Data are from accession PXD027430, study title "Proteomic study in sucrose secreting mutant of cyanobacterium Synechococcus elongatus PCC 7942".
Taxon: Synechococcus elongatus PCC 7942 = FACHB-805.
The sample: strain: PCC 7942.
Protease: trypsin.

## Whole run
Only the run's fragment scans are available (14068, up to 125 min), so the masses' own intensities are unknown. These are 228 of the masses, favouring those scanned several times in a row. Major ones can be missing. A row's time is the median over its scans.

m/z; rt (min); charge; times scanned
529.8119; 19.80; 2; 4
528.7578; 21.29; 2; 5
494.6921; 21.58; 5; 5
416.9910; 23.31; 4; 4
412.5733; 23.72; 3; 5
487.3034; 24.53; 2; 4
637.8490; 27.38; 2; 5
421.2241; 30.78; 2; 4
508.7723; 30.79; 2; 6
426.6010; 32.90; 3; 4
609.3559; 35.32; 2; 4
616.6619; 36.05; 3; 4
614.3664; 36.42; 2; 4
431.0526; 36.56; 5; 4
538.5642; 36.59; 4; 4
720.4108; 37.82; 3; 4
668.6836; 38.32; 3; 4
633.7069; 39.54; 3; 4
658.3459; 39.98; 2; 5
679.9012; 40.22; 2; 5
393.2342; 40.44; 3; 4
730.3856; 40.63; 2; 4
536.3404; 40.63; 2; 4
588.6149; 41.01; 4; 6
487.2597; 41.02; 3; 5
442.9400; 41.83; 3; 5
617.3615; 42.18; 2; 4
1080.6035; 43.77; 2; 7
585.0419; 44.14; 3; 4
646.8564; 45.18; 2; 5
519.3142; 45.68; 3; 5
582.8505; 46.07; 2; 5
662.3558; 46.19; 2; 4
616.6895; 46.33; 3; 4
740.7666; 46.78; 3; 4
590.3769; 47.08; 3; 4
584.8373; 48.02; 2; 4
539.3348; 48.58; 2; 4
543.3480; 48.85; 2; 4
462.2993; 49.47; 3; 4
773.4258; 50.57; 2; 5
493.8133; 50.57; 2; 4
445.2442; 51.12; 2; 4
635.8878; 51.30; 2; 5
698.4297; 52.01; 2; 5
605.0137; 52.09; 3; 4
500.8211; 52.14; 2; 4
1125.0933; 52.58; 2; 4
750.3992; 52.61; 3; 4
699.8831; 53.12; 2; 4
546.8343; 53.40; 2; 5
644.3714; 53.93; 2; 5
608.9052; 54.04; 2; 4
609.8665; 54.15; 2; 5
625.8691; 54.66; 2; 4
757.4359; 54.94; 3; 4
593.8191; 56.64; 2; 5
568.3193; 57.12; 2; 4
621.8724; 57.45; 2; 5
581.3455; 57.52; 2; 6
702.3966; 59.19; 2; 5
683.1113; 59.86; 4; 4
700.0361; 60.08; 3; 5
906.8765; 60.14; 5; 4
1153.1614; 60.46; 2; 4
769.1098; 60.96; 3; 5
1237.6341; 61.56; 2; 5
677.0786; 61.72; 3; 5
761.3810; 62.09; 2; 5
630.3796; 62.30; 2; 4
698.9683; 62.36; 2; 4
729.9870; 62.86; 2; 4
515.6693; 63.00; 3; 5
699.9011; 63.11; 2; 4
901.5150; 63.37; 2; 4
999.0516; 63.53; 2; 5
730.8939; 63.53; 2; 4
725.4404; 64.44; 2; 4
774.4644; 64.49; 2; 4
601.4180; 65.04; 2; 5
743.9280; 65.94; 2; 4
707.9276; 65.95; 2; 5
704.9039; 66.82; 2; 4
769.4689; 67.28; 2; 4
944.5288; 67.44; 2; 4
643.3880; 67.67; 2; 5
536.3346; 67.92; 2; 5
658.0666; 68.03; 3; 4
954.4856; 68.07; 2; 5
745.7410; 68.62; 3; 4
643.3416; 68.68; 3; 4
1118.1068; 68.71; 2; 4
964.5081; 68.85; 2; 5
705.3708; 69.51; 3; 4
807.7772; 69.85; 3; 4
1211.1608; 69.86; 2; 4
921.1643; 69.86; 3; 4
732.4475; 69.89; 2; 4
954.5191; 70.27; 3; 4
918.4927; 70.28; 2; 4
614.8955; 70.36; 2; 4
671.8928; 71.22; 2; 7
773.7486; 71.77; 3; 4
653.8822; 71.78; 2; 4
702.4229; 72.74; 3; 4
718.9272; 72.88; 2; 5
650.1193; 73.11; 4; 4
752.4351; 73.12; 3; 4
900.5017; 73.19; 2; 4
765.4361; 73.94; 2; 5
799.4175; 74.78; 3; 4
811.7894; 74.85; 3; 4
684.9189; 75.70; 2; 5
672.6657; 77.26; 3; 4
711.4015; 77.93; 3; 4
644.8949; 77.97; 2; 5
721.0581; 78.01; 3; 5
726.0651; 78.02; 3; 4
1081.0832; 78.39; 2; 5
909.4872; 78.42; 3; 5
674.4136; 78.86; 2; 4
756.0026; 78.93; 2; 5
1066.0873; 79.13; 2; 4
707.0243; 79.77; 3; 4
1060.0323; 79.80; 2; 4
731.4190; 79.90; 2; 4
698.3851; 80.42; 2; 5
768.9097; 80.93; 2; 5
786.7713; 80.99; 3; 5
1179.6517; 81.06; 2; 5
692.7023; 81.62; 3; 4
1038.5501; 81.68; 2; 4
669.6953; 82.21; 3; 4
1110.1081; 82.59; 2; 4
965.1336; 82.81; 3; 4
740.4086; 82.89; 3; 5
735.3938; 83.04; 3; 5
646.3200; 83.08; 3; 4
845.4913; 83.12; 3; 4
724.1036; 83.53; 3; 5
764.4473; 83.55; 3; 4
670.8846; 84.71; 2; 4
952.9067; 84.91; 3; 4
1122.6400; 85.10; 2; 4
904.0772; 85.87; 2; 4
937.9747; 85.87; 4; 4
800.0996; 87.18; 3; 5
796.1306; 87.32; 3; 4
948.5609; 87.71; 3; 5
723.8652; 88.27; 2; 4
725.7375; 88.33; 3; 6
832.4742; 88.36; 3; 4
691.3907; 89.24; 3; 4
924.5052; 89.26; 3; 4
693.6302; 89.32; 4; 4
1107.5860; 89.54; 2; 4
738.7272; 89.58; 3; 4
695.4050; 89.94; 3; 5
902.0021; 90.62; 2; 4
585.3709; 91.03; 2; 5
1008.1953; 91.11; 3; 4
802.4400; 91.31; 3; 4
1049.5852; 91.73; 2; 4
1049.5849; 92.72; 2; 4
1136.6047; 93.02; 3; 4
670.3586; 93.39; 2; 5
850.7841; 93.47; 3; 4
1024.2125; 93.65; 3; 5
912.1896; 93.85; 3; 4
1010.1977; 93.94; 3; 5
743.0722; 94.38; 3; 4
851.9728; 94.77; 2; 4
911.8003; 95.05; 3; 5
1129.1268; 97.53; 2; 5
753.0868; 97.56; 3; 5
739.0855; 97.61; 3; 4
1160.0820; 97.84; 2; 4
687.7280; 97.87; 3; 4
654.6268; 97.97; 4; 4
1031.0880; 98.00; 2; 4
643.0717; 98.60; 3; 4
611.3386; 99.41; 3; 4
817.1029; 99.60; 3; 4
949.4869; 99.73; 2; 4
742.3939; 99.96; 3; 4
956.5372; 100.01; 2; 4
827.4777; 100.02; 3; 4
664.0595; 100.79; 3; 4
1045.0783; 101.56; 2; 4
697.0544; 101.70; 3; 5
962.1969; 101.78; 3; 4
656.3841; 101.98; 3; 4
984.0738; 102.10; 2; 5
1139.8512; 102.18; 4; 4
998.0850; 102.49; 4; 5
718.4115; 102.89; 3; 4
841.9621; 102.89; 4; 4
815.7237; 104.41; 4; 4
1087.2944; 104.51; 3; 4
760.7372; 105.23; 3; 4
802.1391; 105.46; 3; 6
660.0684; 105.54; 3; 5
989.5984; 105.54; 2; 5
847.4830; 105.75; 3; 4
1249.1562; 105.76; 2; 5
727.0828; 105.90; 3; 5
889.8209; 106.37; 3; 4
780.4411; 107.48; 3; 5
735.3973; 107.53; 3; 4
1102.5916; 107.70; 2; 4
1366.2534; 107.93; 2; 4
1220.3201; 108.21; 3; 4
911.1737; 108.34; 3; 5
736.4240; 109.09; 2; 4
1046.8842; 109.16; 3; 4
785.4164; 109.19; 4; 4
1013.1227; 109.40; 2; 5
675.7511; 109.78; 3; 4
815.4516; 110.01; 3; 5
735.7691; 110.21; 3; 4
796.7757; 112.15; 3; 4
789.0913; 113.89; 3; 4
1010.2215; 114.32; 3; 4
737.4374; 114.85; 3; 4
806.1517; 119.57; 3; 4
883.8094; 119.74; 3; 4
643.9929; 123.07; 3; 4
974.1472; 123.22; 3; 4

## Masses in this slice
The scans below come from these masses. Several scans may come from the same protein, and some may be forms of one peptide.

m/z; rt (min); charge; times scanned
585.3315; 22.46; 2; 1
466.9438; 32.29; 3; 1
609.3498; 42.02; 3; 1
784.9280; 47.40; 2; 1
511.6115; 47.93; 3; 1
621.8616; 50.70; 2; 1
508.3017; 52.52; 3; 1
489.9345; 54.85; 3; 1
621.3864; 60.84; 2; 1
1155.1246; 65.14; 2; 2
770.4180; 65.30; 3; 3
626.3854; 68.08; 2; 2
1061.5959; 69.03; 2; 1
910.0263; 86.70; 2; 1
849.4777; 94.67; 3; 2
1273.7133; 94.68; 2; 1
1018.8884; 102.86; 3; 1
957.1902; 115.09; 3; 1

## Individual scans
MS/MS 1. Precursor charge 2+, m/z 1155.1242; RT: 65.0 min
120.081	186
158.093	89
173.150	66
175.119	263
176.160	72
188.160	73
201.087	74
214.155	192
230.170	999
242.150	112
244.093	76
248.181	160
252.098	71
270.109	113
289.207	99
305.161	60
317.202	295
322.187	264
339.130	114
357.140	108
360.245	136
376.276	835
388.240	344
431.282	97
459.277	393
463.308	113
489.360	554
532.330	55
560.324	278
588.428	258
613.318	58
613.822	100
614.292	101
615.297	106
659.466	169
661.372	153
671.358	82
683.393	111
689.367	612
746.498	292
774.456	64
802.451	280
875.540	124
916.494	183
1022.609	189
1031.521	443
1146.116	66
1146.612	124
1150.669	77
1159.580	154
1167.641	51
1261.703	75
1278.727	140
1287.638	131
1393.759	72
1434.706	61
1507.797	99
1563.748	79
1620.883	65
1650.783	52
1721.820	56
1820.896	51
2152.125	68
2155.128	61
Call: (+229.16)-SAATELNDQQFESAVLK(+229.16) (confidence 99%)
Matched peaks: 376.276 = y1, 489.360 = y2, 588.428 = y3, 659.466 = y4, 746.498 = y5, 875.540 = y6, 1022.609 = y7, 1150.669 = y8, 1278.727 = y9, 1393.759 = y10, 1507.797 = y11, 1620.883 = y12, 317.202 = b1, 388.240 = b2, 459.277 = b3, 560.324 = b4, 689.367 = b5, 802.451 = b6, 916.494 = b7, 1031.521 = b8, 1159.580 = b9, 1287.638 = b10, 1434.706 = b11, 1563.748 = b12, 1650.783 = b13, 1721.820 = b14, 1820.896 = b15, 1261.703 = y9-17, 671.358 = b5-18, 289.207 = a1, 360.245 = a2, 431.282 = a3, 532.330 = a4, 661.372 = a5, 774.456 = a6, 1146.116 = parent-18(2+), 1146.612 = parent-17(2+), 244.093 = internal-DQ, 120.081 = immonium F, 230.170 = tag ion

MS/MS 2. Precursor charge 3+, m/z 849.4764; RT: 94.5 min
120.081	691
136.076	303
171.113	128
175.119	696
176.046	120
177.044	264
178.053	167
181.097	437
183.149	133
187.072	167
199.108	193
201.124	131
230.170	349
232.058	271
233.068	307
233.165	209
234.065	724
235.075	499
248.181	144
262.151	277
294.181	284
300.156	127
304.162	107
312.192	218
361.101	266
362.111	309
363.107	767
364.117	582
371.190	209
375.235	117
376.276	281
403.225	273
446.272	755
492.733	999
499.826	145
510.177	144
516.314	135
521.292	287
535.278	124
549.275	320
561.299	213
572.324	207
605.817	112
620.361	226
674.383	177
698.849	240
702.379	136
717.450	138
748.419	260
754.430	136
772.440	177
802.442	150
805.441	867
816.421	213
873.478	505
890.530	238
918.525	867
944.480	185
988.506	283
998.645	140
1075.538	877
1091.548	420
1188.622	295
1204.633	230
Call: (+229.16)-YQVQGIPTLLLFQNGELVER (confidence 99%)
Matched peaks: 175.119 = y1, 304.162 = y2, 516.314 = y4, 702.379 = y6, 816.421 = y7, 944.480 = y8, 1091.548 = y9, 1204.633 = y10, 521.292 = b2, 620.361 = b3, 748.419 = b4, 805.441 = b5, 918.525 = b6, 890.530 = a6, 294.181 = internal-IPT-18, 300.156 = internal-GEL, 312.192 = internal-IPT, 120.081 = immonium F, 136.076 = immonium Y, 230.170 = tag ion

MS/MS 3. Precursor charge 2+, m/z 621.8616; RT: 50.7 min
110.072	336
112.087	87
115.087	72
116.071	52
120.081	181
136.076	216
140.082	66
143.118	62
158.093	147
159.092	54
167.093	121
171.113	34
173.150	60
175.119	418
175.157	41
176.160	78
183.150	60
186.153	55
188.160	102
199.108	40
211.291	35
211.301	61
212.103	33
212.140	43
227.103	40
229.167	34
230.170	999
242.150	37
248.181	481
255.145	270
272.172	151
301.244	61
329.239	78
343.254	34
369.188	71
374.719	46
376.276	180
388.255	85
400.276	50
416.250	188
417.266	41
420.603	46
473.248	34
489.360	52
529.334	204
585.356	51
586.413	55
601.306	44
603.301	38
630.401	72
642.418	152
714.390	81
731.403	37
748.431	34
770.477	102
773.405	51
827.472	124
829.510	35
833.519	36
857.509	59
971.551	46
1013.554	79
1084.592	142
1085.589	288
Call: (+229.16)-WLLQSNPR (confidence 99%)
Matched peaks: 175.119 = y1, 272.172 = y2, 473.248 = y4, 601.306 = y5, 714.390 = y6, 827.472 = y7, 416.250 = b1, 529.334 = b2, 642.418 = b3, 770.477 = b4, 857.509 = b5, 971.551 = b6, 158.093 = y1-17, 255.145 = y2-17, 369.188 = y3-17, 388.255 = a1, 829.510 = a5, 112.087 = immonium R-17, 159.092 = immonium W, 230.170 = tag ion

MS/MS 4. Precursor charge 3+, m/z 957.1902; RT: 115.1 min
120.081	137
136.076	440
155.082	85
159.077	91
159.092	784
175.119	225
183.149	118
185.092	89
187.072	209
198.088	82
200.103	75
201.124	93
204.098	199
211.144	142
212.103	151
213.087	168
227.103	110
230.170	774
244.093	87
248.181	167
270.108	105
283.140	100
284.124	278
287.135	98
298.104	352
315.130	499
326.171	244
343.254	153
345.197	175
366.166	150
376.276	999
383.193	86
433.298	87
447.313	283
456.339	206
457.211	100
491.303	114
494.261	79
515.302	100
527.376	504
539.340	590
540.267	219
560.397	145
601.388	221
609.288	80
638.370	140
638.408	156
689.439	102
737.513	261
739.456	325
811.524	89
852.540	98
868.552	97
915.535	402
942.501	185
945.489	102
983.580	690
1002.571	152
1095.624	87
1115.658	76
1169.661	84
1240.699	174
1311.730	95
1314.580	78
Call: (+229.16)-LIAPLMDWAAQTYADQLTVYK(+229.16) (confidence 99%)
Matched peaks: 376.276 = y1, 539.340 = y2, 638.408 = y3, 739.456 = y4, 852.540 = y5, 1095.624 = y7, 343.254 = b1, 456.339 = b2, 527.376 = b3, 737.513 = b5, 868.552 = b6, 983.580 = b7, 1169.661 = b8, 1240.699 = b9, 1311.730 = b10, 159.077 = internal-AD-28, 183.149 = internal-PL-28, 187.072 = internal-AD, 200.103 = internal-AQ, 201.124 = internal-TV, 211.144 = internal-PL, 244.093 = internal-DQ, 315.130 = internal-ADQ, 457.211 = internal-PLMD, 136.076 = immonium Y, 159.092 = immonium W, 230.170 = tag ion

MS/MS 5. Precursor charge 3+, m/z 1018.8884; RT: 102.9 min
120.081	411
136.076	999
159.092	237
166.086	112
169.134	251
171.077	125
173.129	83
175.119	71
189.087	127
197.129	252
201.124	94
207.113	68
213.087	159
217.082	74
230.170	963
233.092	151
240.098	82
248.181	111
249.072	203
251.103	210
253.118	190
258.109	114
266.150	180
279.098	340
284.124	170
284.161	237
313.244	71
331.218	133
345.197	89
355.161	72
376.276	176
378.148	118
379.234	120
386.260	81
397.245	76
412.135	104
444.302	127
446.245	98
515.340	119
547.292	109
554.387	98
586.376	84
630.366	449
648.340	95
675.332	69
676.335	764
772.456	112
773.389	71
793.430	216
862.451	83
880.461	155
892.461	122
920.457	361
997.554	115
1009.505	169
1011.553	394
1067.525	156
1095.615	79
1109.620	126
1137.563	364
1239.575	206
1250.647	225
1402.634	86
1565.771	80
Call: (+229.16)-TIADYSEQIWEVK(+229.16)PVPVSLSTSF (confidence 99%)
Matched peaks: 166.086 = y1, 253.118 = y2, 331.218 = b1, 444.302 = b2, 515.340 = b3, 630.366 = b4, 793.430 = b5, 880.461 = b6, 1009.505 = b7, 1137.563 = b8, 1250.647 = b9, 1565.771 = b11, 1011.553 = b13(2+), 1109.620 = b15(2+), 862.451 = b6-18, 266.150 = internal-PVS-18, 284.161 = internal-PVS, 397.245 = internal-PVSL, 554.387 = internal-VK(+229.16)P, 586.376 = internal-EVK(+229.16), 772.456 = internal-WEVK(+229.16), 120.081 = immonium F, 136.076 = immonium Y, 159.092 = immonium W, 230.170 = tag ion

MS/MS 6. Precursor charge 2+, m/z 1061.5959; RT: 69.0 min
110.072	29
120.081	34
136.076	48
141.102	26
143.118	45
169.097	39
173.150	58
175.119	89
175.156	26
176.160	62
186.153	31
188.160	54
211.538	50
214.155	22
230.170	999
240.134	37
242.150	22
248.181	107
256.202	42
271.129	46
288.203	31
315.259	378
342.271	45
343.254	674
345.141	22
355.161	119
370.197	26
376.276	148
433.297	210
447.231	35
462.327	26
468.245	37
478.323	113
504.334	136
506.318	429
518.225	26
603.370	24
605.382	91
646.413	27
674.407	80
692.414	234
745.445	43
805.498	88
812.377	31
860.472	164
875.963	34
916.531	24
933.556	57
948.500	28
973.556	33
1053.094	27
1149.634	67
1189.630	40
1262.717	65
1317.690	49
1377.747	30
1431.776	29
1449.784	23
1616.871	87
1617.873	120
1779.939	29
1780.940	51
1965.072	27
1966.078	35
Call: (+229.16)-IYPAADLSEQISTAGK(+229.16) (confidence 99%)
Matched peaks: 376.276 = y1, 433.297 = y2, 504.334 = y3, 605.382 = y4, 692.414 = y5, 805.498 = y6, 933.556 = y7, 1149.634 = y9, 1262.717 = y10, 1377.747 = y11, 1616.871 = y14, 1779.939 = y15, 343.254 = b1, 506.318 = b2, 603.370 = b3, 674.407 = b4, 745.445 = b5, 860.472 = b6, 973.556 = b7, 1189.630 = b9, 1317.690 = b10, 916.531 = y7-17, 315.259 = a1, 478.323 = a2, 646.413 = a4, 141.102 = internal-PA-28, 169.097 = internal-PA, 214.155 = internal-QI-28, 240.134 = internal-PAA, 242.150 = internal-QI, 345.141 = internal-SEQ, 355.161 = internal-PAAD, 468.245 = internal-PAADL, 136.076 = immonium Y, 230.170 = tag ion, 1617.873 = y14 iso1, 1780.940 = y15 iso1

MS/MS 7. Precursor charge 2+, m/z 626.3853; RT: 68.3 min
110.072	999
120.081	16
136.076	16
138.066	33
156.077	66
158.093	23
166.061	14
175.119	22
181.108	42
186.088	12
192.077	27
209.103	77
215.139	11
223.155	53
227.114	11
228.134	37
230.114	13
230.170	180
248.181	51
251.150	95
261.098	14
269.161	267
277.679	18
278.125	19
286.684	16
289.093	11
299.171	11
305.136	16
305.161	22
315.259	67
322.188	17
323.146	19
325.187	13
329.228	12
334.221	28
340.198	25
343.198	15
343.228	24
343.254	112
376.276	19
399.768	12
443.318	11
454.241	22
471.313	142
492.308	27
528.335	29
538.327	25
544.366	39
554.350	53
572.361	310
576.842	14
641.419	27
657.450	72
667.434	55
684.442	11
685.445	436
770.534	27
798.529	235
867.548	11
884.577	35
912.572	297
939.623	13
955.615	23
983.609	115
Call: (+229.16)-IQTLINAHL (confidence 99%)
Matched peaks: 269.161 = y2, 340.198 = y3, 454.241 = y4, 343.254 = b1, 471.313 = b2, 572.361 = b3, 685.445 = b4, 798.529 = b5, 912.572 = b6, 983.609 = b7, 251.150 = y2-18, 322.188 = y3-18, 554.350 = b3-18, 667.434 = b4-18, 315.259 = a1, 443.318 = a2, 544.366 = a3, 657.450 = a4, 770.534 = a5, 884.577 = a6, 955.615 = a7, 158.093 = internal-NA-28, 181.108 = internal-AH-28, 186.088 = internal-NA, 209.103 = internal-AH, 215.139 = internal-TL, 228.134 = internal-IN, 230.114 = internal-QT, 299.171 = internal-INA, 323.146 = internal-NAH, 325.187 = internal-QTL-18, 343.198 = internal-QTL, 110.072 = immonium H, 230.170 = tag ion

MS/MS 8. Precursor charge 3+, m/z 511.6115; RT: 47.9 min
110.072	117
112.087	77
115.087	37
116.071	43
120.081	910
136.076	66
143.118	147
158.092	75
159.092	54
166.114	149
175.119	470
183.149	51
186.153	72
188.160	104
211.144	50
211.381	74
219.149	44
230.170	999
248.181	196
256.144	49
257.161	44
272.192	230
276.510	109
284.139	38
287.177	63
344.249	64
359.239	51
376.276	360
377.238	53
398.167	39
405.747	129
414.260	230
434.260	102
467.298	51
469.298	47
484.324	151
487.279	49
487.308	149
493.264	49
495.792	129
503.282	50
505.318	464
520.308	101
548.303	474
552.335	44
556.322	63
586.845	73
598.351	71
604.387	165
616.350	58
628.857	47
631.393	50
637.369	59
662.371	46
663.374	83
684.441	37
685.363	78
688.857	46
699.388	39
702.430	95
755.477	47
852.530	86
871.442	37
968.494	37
Call: (+229.16)-FGNPWELERR (confidence 99%)
Matched peaks: 175.119 = y1, 166.114 = y2(2+), 287.177 = y4(2+), 493.264 = y7(2+), 377.238 = b1, 434.260 = b2, 548.303 = b3, 158.092 = y1-17, 556.322 = y4-17, 685.363 = y5-17, 871.442 = y6-17, 968.494 = y7-17, 520.308 = a3, 112.087 = immonium R-17, 120.081 = immonium F, 159.092 = immonium W, 230.170 = tag ion

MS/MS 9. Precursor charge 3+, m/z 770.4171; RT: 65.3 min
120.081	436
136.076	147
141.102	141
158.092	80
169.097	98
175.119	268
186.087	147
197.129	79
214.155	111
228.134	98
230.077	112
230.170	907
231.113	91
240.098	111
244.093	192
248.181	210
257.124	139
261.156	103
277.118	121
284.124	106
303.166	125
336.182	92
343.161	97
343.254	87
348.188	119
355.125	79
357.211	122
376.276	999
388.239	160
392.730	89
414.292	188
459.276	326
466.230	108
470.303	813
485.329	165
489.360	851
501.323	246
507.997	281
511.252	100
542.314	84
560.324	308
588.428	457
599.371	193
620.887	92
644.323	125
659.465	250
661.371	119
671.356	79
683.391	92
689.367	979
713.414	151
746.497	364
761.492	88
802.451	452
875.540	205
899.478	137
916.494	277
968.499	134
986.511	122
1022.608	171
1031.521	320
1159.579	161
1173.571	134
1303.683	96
The same neutral mass as scan 1, in a different charge state and at about the same time. Recurring here: scan 1's b9, y1, y2, y3, y4, y5, y6 and y7.
Call: (+229.16)-SAATELNDQQFESAVLK(+229.16) (confidence 99%)
Matched peaks: 376.276 = y1, 489.360 = y2, 588.428 = y3, 659.465 = y4, 746.497 = y5, 875.540 = y6, 1022.608 = y7, 388.239 = b2, 459.276 = b3, 560.324 = b4, 689.367 = b5, 802.451 = b6, 916.494 = b7, 1031.521 = b8, 1159.579 = b9, 542.314 = b4-18, 671.356 = b5-18, 661.371 = a5, 228.134 = internal-LN, 230.077 = internal-ND, 244.093 = internal-DQ, 257.124 = internal-QQ, 277.118 = internal-FE, 343.161 = internal-LND, 120.081 = immonium F, 230.170 = tag ion

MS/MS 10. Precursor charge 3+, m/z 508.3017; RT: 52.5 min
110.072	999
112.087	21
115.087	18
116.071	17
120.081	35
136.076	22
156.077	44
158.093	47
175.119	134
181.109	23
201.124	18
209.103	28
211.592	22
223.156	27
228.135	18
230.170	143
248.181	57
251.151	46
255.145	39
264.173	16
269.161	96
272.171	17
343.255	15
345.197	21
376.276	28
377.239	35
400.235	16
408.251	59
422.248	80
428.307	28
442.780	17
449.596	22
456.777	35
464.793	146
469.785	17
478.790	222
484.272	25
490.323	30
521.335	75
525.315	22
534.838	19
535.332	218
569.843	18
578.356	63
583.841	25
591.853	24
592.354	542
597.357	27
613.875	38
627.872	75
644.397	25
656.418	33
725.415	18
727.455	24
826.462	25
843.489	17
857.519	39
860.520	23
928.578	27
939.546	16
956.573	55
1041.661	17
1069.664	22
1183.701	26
Compared with scan 7, this peptide measures about 271.13 Da heavier. Shared peaks include scan 7's y2. Moved by the same mass: scan 7's b3 to 843.489 (b5 here), b4 to 956.573 (b6 here), b5 to 1069.664 (b7 here), b6 to 1183.701 (b8 here).
Call: (+229.16)-DRIQTLINAHL (confidence 99%)
Matched peaks: 269.161 = y2, 345.197 = b1, 251.151 = b2(2+), 843.489 = b5, 422.248 = b5(2+), 956.573 = b6, 478.790 = b6(2+), 1069.664 = b7, 535.332 = b7(2+), 1183.701 = b8, 592.354 = b8(2+), 627.872 = b9(2+), 484.272 = b2-17, 597.357 = b3-17, 725.415 = b4-17, 826.462 = b5-17, 939.546 = b6-17, 469.785 = b6-18(2+), 583.841 = b8-17(2+), 928.578 = a6, 1041.661 = a7, 181.109 = internal-AH-28, 209.103 = internal-AH, 228.135 = internal-IN, 110.072 = immonium H, 112.087 = immonium R-17, 230.170 = tag ion

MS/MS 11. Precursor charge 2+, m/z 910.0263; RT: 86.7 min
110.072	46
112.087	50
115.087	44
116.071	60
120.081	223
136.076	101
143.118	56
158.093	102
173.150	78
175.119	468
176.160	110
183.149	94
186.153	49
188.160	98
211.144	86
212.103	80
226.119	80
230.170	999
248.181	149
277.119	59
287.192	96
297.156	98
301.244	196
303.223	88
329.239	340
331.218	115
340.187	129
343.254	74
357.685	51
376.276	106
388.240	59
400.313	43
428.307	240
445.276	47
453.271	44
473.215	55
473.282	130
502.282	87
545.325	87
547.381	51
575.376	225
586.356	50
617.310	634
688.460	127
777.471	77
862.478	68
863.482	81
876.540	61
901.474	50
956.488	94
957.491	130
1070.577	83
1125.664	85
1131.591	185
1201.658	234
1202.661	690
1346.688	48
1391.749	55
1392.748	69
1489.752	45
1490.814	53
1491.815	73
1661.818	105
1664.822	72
Call: (+229.16)-VVFLPNFNVSLGQR (confidence 90%)
Matched peaks: 175.119 = y1, 473.282 = y4, 1131.591 = y10, 1391.749 = y12, 1490.814 = y13, 329.239 = b1, 428.307 = b2, 575.376 = b3, 688.460 = b4, 158.093 = y1-17, 301.244 = a1, 400.313 = a2, 547.381 = a3, 473.215 = internal-PNFN, 112.087 = immonium R-17, 120.081 = immonium F, 230.170 = tag ion, 1392.748 = y12 iso1, 1491.815 = y13 iso1
Likely also present: (+229.16)-TGNDPLELFEQAVR, charge 2, m/z 909.48; its peaks: 388.240 = b2, 502.282 = b3, 617.310 = b4, 862.478 = y7, 956.488 = b7, 1201.658 = y10

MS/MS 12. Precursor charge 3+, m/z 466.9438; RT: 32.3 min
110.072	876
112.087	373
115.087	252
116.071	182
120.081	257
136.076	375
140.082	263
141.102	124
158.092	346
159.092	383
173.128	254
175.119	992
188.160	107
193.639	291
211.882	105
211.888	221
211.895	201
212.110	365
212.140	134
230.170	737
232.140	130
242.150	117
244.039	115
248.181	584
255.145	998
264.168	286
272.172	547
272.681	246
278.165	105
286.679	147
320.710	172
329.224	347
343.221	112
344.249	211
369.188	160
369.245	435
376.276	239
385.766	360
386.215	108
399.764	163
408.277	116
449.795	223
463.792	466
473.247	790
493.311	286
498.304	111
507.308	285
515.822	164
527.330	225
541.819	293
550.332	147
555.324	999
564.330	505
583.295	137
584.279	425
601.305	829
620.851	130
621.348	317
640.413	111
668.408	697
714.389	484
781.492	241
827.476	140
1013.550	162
Relative to scan 3, this peptide measures about 156.10 Da heavier. Recurring here: that scan's y1, y2, y4, y5, y6 and y7.
Call: (+229.16)-RWLLQSNPR (confidence 99%)
Matched peaks: 175.119 = y1, 272.172 = y2, 386.215 = y3, 473.247 = y4, 601.305 = y5, 714.389 = y6, 827.476 = y7, 1013.550 = y8, 193.639 = b1(2+), 286.679 = b2(2+), 343.221 = b3(2+), 399.764 = b4(2+), 463.792 = b5(2+), 507.308 = b6(2+), 564.330 = b7(2+), 158.092 = y1-17, 255.145 = y2-17, 369.188 = y3-17, 583.295 = y5-18, 584.279 = y5-17, 555.324 = b2-17, 278.165 = b2-17(2+), 668.408 = b3-17, 781.492 = b4-17, 498.304 = b6-18(2+), 242.150 = internal-LQ, 112.087 = immonium R-17, 159.092 = immonium W, 230.170 = tag ion

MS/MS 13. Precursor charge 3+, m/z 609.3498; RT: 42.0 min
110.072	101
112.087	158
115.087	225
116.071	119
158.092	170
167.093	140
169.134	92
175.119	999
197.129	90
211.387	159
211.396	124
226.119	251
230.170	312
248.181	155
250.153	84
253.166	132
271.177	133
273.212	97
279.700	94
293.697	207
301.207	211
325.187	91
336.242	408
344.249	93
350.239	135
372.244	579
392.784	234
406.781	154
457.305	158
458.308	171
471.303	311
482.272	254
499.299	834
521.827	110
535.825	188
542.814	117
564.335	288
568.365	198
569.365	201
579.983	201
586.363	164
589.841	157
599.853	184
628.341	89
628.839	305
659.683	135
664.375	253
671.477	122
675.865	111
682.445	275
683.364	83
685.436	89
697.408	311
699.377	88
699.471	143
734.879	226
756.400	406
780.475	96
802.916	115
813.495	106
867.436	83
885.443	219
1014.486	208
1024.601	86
Call: (+229.16)-RLSLIEEGAEPQVR (confidence 99%)
Matched peaks: 175.119 = y1, 499.299 = y4, 250.153 = y4(2+), 628.341 = y5, 699.377 = y6, 756.400 = y7, 885.443 = y8, 1014.486 = y9, 293.697 = b3(2+), 699.471 = b4, 350.239 = b4(2+), 406.781 = b5(2+), 471.303 = b6(2+), 535.825 = b7(2+), 564.335 = b8(2+), 599.853 = b9(2+), 664.375 = b10(2+), 158.092 = y1-17, 482.272 = y4-17, 867.436 = y8-18, 569.365 = b3-17, 682.445 = b4-17, 671.477 = a4, 226.119 = internal-PQ, 325.187 = internal-PQV, 112.087 = immonium R-17, 230.170 = tag ion

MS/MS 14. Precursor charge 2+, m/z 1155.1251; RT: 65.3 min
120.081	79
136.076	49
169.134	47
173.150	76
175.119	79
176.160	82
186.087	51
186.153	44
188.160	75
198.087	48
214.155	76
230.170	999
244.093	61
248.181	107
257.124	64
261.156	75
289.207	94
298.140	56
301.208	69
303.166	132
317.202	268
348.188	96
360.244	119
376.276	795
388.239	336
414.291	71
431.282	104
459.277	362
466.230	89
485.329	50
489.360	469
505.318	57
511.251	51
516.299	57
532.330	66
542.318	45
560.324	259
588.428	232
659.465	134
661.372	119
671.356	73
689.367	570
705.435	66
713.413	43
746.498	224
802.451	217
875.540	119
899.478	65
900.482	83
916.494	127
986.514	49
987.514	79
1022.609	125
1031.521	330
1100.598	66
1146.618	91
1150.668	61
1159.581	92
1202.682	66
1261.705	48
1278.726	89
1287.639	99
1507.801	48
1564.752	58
The same precursor as scan 1 and at about the same time. Shared peaks include that scan's y3, y4, y5, y6, y7, y8, y9 and y11.
Call: (+229.16)-SAATELNDQQFESAVLK(+229.16) (confidence 99%)
Matched peaks: 376.276 = y1, 489.360 = y2, 588.428 = y3, 659.465 = y4, 746.498 = y5, 875.540 = y6, 1022.609 = y7, 1150.668 = y8, 1278.726 = y9, 1507.801 = y11, 317.202 = b1, 388.239 = b2, 459.277 = b3, 560.324 = b4, 689.367 = b5, 802.451 = b6, 916.494 = b7, 1031.521 = b8, 1159.581 = b9, 1287.639 = b10, 1261.705 = y9-17, 542.318 = b4-18, 671.356 = b5-18, 289.207 = a1, 360.244 = a2, 431.282 = a3, 532.330 = a4, 661.372 = a5, 1146.618 = parent-17(2+), 244.093 = internal-DQ, 257.124 = internal-QQ, 120.081 = immonium F, 230.170 = tag ion

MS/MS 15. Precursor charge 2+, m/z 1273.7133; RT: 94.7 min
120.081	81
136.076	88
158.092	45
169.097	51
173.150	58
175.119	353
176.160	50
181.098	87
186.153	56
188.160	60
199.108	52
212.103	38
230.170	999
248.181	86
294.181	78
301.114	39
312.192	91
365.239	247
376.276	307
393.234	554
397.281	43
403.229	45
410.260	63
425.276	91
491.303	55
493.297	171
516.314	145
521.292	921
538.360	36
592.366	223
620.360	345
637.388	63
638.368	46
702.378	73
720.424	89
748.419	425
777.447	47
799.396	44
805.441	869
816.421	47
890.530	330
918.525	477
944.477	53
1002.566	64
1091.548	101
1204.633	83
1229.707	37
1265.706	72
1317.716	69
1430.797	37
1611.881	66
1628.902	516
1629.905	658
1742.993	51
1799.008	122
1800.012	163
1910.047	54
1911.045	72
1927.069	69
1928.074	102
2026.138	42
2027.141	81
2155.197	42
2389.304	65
Same neutral mass as scan 2, in a different charge state and at about the same time. The peaks in common include that scan's b6, y1, y4, y6, y7, y8, y9 and y10.
Call: (+229.16)-YQVQGIPTLLLFQNGELVER (confidence 99%)
Matched peaks: 175.119 = y1, 403.229 = y3, 516.314 = y4, 702.378 = y6, 816.421 = y7, 944.477 = y8, 1091.548 = y9, 1204.633 = y10, 1317.716 = y11, 1430.797 = y12, 1628.902 = y14, 1799.008 = y16, 1927.069 = y17, 2026.138 = y18, 393.234 = b1, 521.292 = b2, 620.360 = b3, 748.419 = b4, 805.441 = b5, 918.525 = b6, 1229.707 = b9, 158.092 = y1-17, 799.396 = y7-17, 1611.881 = y14-17, 1910.047 = y17-17, 365.239 = a1, 493.297 = a2, 592.366 = a3, 720.424 = a4, 777.447 = a5, 890.530 = a6, 181.098 = internal-PT-18, 199.108 = internal-PT, 294.181 = internal-IPT-18, 301.114 = internal-NGE, 312.192 = internal-IPT, 425.276 = internal-IPTL, 538.360 = internal-PTLLL, 120.081 = immonium F, 136.076 = immonium Y, 230.170 = tag ion, 1629.905 = y14 iso1, 1800.012 = y16 iso1, 1911.045 = y17-17 iso1, 1928.074 = y17 iso1, 2027.141 = y18 iso1

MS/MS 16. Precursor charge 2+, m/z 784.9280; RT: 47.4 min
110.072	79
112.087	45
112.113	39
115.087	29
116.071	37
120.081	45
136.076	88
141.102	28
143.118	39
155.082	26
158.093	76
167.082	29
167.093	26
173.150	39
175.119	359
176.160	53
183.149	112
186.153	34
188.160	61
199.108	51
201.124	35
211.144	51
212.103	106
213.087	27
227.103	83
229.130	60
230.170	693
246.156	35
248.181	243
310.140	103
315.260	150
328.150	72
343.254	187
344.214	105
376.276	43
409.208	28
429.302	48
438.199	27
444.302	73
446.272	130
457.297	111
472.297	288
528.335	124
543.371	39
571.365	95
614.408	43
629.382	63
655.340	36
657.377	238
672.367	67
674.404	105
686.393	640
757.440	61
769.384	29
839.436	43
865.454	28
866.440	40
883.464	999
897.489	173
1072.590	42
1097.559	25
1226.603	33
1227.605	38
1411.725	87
Call: (+229.16)-LEVDPNPETVAR (confidence 99%)
Matched peaks: 175.119 = y1, 246.156 = y2, 446.272 = y4, 672.367 = y6, 883.464 = y8, 1097.559 = y10, 1226.603 = y11, 343.254 = b1, 472.297 = b2, 571.365 = b3, 686.393 = b4, 897.489 = b6, 158.093 = y1-17, 229.130 = y2-17, 655.340 = y6-17, 769.384 = y7-17, 865.454 = y8-18, 866.440 = y8-17, 315.260 = a1, 444.302 = a2, 543.371 = a3, 199.108 = internal-PE-28, 201.124 = internal-TV, 212.103 = internal-PN, 213.087 = internal-DP, 227.103 = internal-PE, 310.140 = internal-PET-18, 328.150 = internal-PET, 438.199 = internal-PNPE, 112.087 = immonium R-17, 230.170 = tag ion, 1227.605 = y11 iso1

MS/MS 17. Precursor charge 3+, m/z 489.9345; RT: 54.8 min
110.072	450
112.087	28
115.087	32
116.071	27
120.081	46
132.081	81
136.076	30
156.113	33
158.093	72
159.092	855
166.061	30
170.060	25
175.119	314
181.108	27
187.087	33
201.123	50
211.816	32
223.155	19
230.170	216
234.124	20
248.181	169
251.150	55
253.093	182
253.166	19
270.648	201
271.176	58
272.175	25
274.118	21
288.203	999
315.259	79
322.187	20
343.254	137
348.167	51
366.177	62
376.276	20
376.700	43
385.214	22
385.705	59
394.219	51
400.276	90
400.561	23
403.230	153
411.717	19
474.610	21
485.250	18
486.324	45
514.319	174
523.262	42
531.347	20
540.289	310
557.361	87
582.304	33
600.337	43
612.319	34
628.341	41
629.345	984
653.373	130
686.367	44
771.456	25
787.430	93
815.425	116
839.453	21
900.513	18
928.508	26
Call: (+229.16)-IGNDWIHDLR (confidence 99%)
Matched peaks: 175.119 = y1, 288.203 = y2, 403.230 = y3, 540.289 = y4, 270.648 = y4(2+), 653.373 = y5, 839.453 = y6, 343.254 = b1, 400.276 = b2, 514.319 = b3, 629.345 = b4, 815.425 = b5, 928.508 = b6, 158.093 = y1-17, 271.176 = y2-17, 523.262 = y4-17, 411.717 = y6-17(2+), 612.319 = b4-17, 315.259 = a1, 486.324 = a3, 787.430 = a5, 900.513 = a6, 223.155 = internal-IH-28, 251.150 = internal-IH, 253.093 = internal-HD, 366.177 = internal-IHD, 110.072 = immonium H, 112.087 = immonium R-17, 159.092 = immonium W, 230.170 = tag ion

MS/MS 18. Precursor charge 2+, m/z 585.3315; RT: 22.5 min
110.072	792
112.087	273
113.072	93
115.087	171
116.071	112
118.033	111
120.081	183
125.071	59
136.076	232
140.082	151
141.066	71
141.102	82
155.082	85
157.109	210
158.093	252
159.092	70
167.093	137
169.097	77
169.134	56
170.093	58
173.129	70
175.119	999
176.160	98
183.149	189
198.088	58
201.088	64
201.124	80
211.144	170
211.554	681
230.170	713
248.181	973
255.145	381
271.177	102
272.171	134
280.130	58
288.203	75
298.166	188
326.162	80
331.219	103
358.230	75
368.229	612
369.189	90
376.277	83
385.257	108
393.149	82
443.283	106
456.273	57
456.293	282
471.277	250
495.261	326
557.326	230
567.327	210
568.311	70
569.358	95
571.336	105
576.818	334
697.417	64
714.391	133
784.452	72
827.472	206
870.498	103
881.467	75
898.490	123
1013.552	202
Relative to scan 12, this peptide measures about 229.16 Da lighter. The peaks in common include scan 12's y1, y2, y6, y7 and y8.
Call: RWLLQSNPR (confidence 99%)
Matched peaks: 175.119 = y1, 272.171 = y2, 714.391 = y6, 827.472 = y7, 1013.552 = y8, 456.273 = b3, 569.358 = b4, 697.417 = b5, 784.452 = b6, 898.490 = b7, 157.109 = y1-18, 158.093 = y1-17, 255.145 = y2-17, 369.189 = y3-17, 326.162 = b2-17, 881.467 = b7-17, 870.498 = a7, 576.818 = parent-17(2+), 112.087 = immonium R-17, 159.092 = immonium W

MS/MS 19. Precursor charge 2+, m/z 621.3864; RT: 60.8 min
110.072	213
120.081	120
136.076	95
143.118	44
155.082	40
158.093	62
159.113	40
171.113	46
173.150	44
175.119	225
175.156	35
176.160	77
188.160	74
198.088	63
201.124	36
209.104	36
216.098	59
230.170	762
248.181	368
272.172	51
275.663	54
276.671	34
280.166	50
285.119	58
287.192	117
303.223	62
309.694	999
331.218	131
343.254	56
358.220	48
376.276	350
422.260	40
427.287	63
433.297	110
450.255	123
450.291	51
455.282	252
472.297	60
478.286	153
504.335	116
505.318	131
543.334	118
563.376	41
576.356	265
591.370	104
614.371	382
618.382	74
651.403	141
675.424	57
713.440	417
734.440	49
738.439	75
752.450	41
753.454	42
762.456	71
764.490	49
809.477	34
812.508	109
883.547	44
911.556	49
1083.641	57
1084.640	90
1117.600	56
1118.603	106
Call: (+229.16)-TFIFAGK(+229.16) (confidence 99%)
Matched peaks: 376.276 = y1, 433.297 = y2, 504.335 = y3, 651.403 = y4, 764.490 = y5, 911.556 = y6, 331.218 = b1, 478.286 = b2, 591.370 = b3, 738.439 = b4, 809.477 = b5, 303.223 = a1, 450.291 = a2, 563.376 = a3, 120.081 = immonium F, 230.170 = tag ion

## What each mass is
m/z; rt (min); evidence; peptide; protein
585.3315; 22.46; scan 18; RWLLQSNPR; Alpha-1,4 glucan phosphorylase (Q31RP3)
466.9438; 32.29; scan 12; (+229.16)-RWLLQSNPR; Alpha-1,4 glucan phosphorylase (Q31RP3)
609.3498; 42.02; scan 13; (+229.16)-RLSLIEEGAEPQVR; Alpha-1,4 glucan phosphorylase (Q31RP3)
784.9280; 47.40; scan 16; (+229.16)-LEVDPNPETVAR; Thioredoxin (Q31M96)
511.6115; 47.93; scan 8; (+229.16)-FGNPWELERR; Alpha-1,4 glucan phosphorylase (Q31RP3)
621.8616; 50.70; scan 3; (+229.16)-WLLQSNPR; Alpha-1,4 glucan phosphorylase (Q31RP3)
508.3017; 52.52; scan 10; (+229.16)-DRIQTLINAHL; Thioredoxin (Q31M96)
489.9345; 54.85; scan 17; (+229.16)-IGNDWIHDLR; Alpha-1,4 glucan phosphorylase (Q31RP3)
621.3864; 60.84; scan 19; (+229.16)-TFIFAGK(+229.16); Alpha-1,4 glucan phosphorylase (Q31RP3)
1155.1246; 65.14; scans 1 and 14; (+229.16)-SAATELNDQQFESAVLK(+229.16); Thioredoxin (Q31M96)
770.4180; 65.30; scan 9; (+229.16)-SAATELNDQQFESAVLK(+229.16); Thioredoxin (Q31M96)
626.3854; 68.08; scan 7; (+229.16)-IQTLINAHL; Thioredoxin (Q31M96)
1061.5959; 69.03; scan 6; (+229.16)-IYPAADLSEQISTAGK(+229.16); Alpha-1,4 glucan phosphorylase (Q31RP3)
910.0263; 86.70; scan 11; (+229.16)-VVFLPNFNVSLGQR; Alpha-1,4 glucan phosphorylase (Q31RP3)
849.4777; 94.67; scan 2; (+229.16)-YQVQGIPTLLLFQNGELVER; Thioredoxin (Q31M96)
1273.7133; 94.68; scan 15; (+229.16)-YQVQGIPTLLLFQNGELVER; Thioredoxin (Q31M96)
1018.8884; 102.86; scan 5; (+229.16)-TIADYSEQIWEVK(+229.16)PVPVSLSTSF; Alpha-1,4 glucan phosphorylase (Q31RP3)
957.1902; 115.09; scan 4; (+229.16)-LIAPLMDWAAQTYADQLTVYK(+229.16); Thioredoxin (Q31M96)

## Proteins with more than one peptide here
- Scans 1, 2, 4, 7, 9, 10, 14, 15 and 16: 6 peptides of Thioredoxin (Synpcc7942_1793, Q31M96). These scans cover residues 2-18, 37-89 and 97-107 of its 107 residues.
- Scans 3, 5, 6, 8, 11, 12, 13, 17, 18 and 19: 9 peptides of Alpha-1,4 glucan phosphorylase (Synpcc7942_0244, Q31RP3). These scans cover residues 194-203, 433-446, 496-504, 513-522, 608-614, 648-677 and 822-844 of its 844 residues.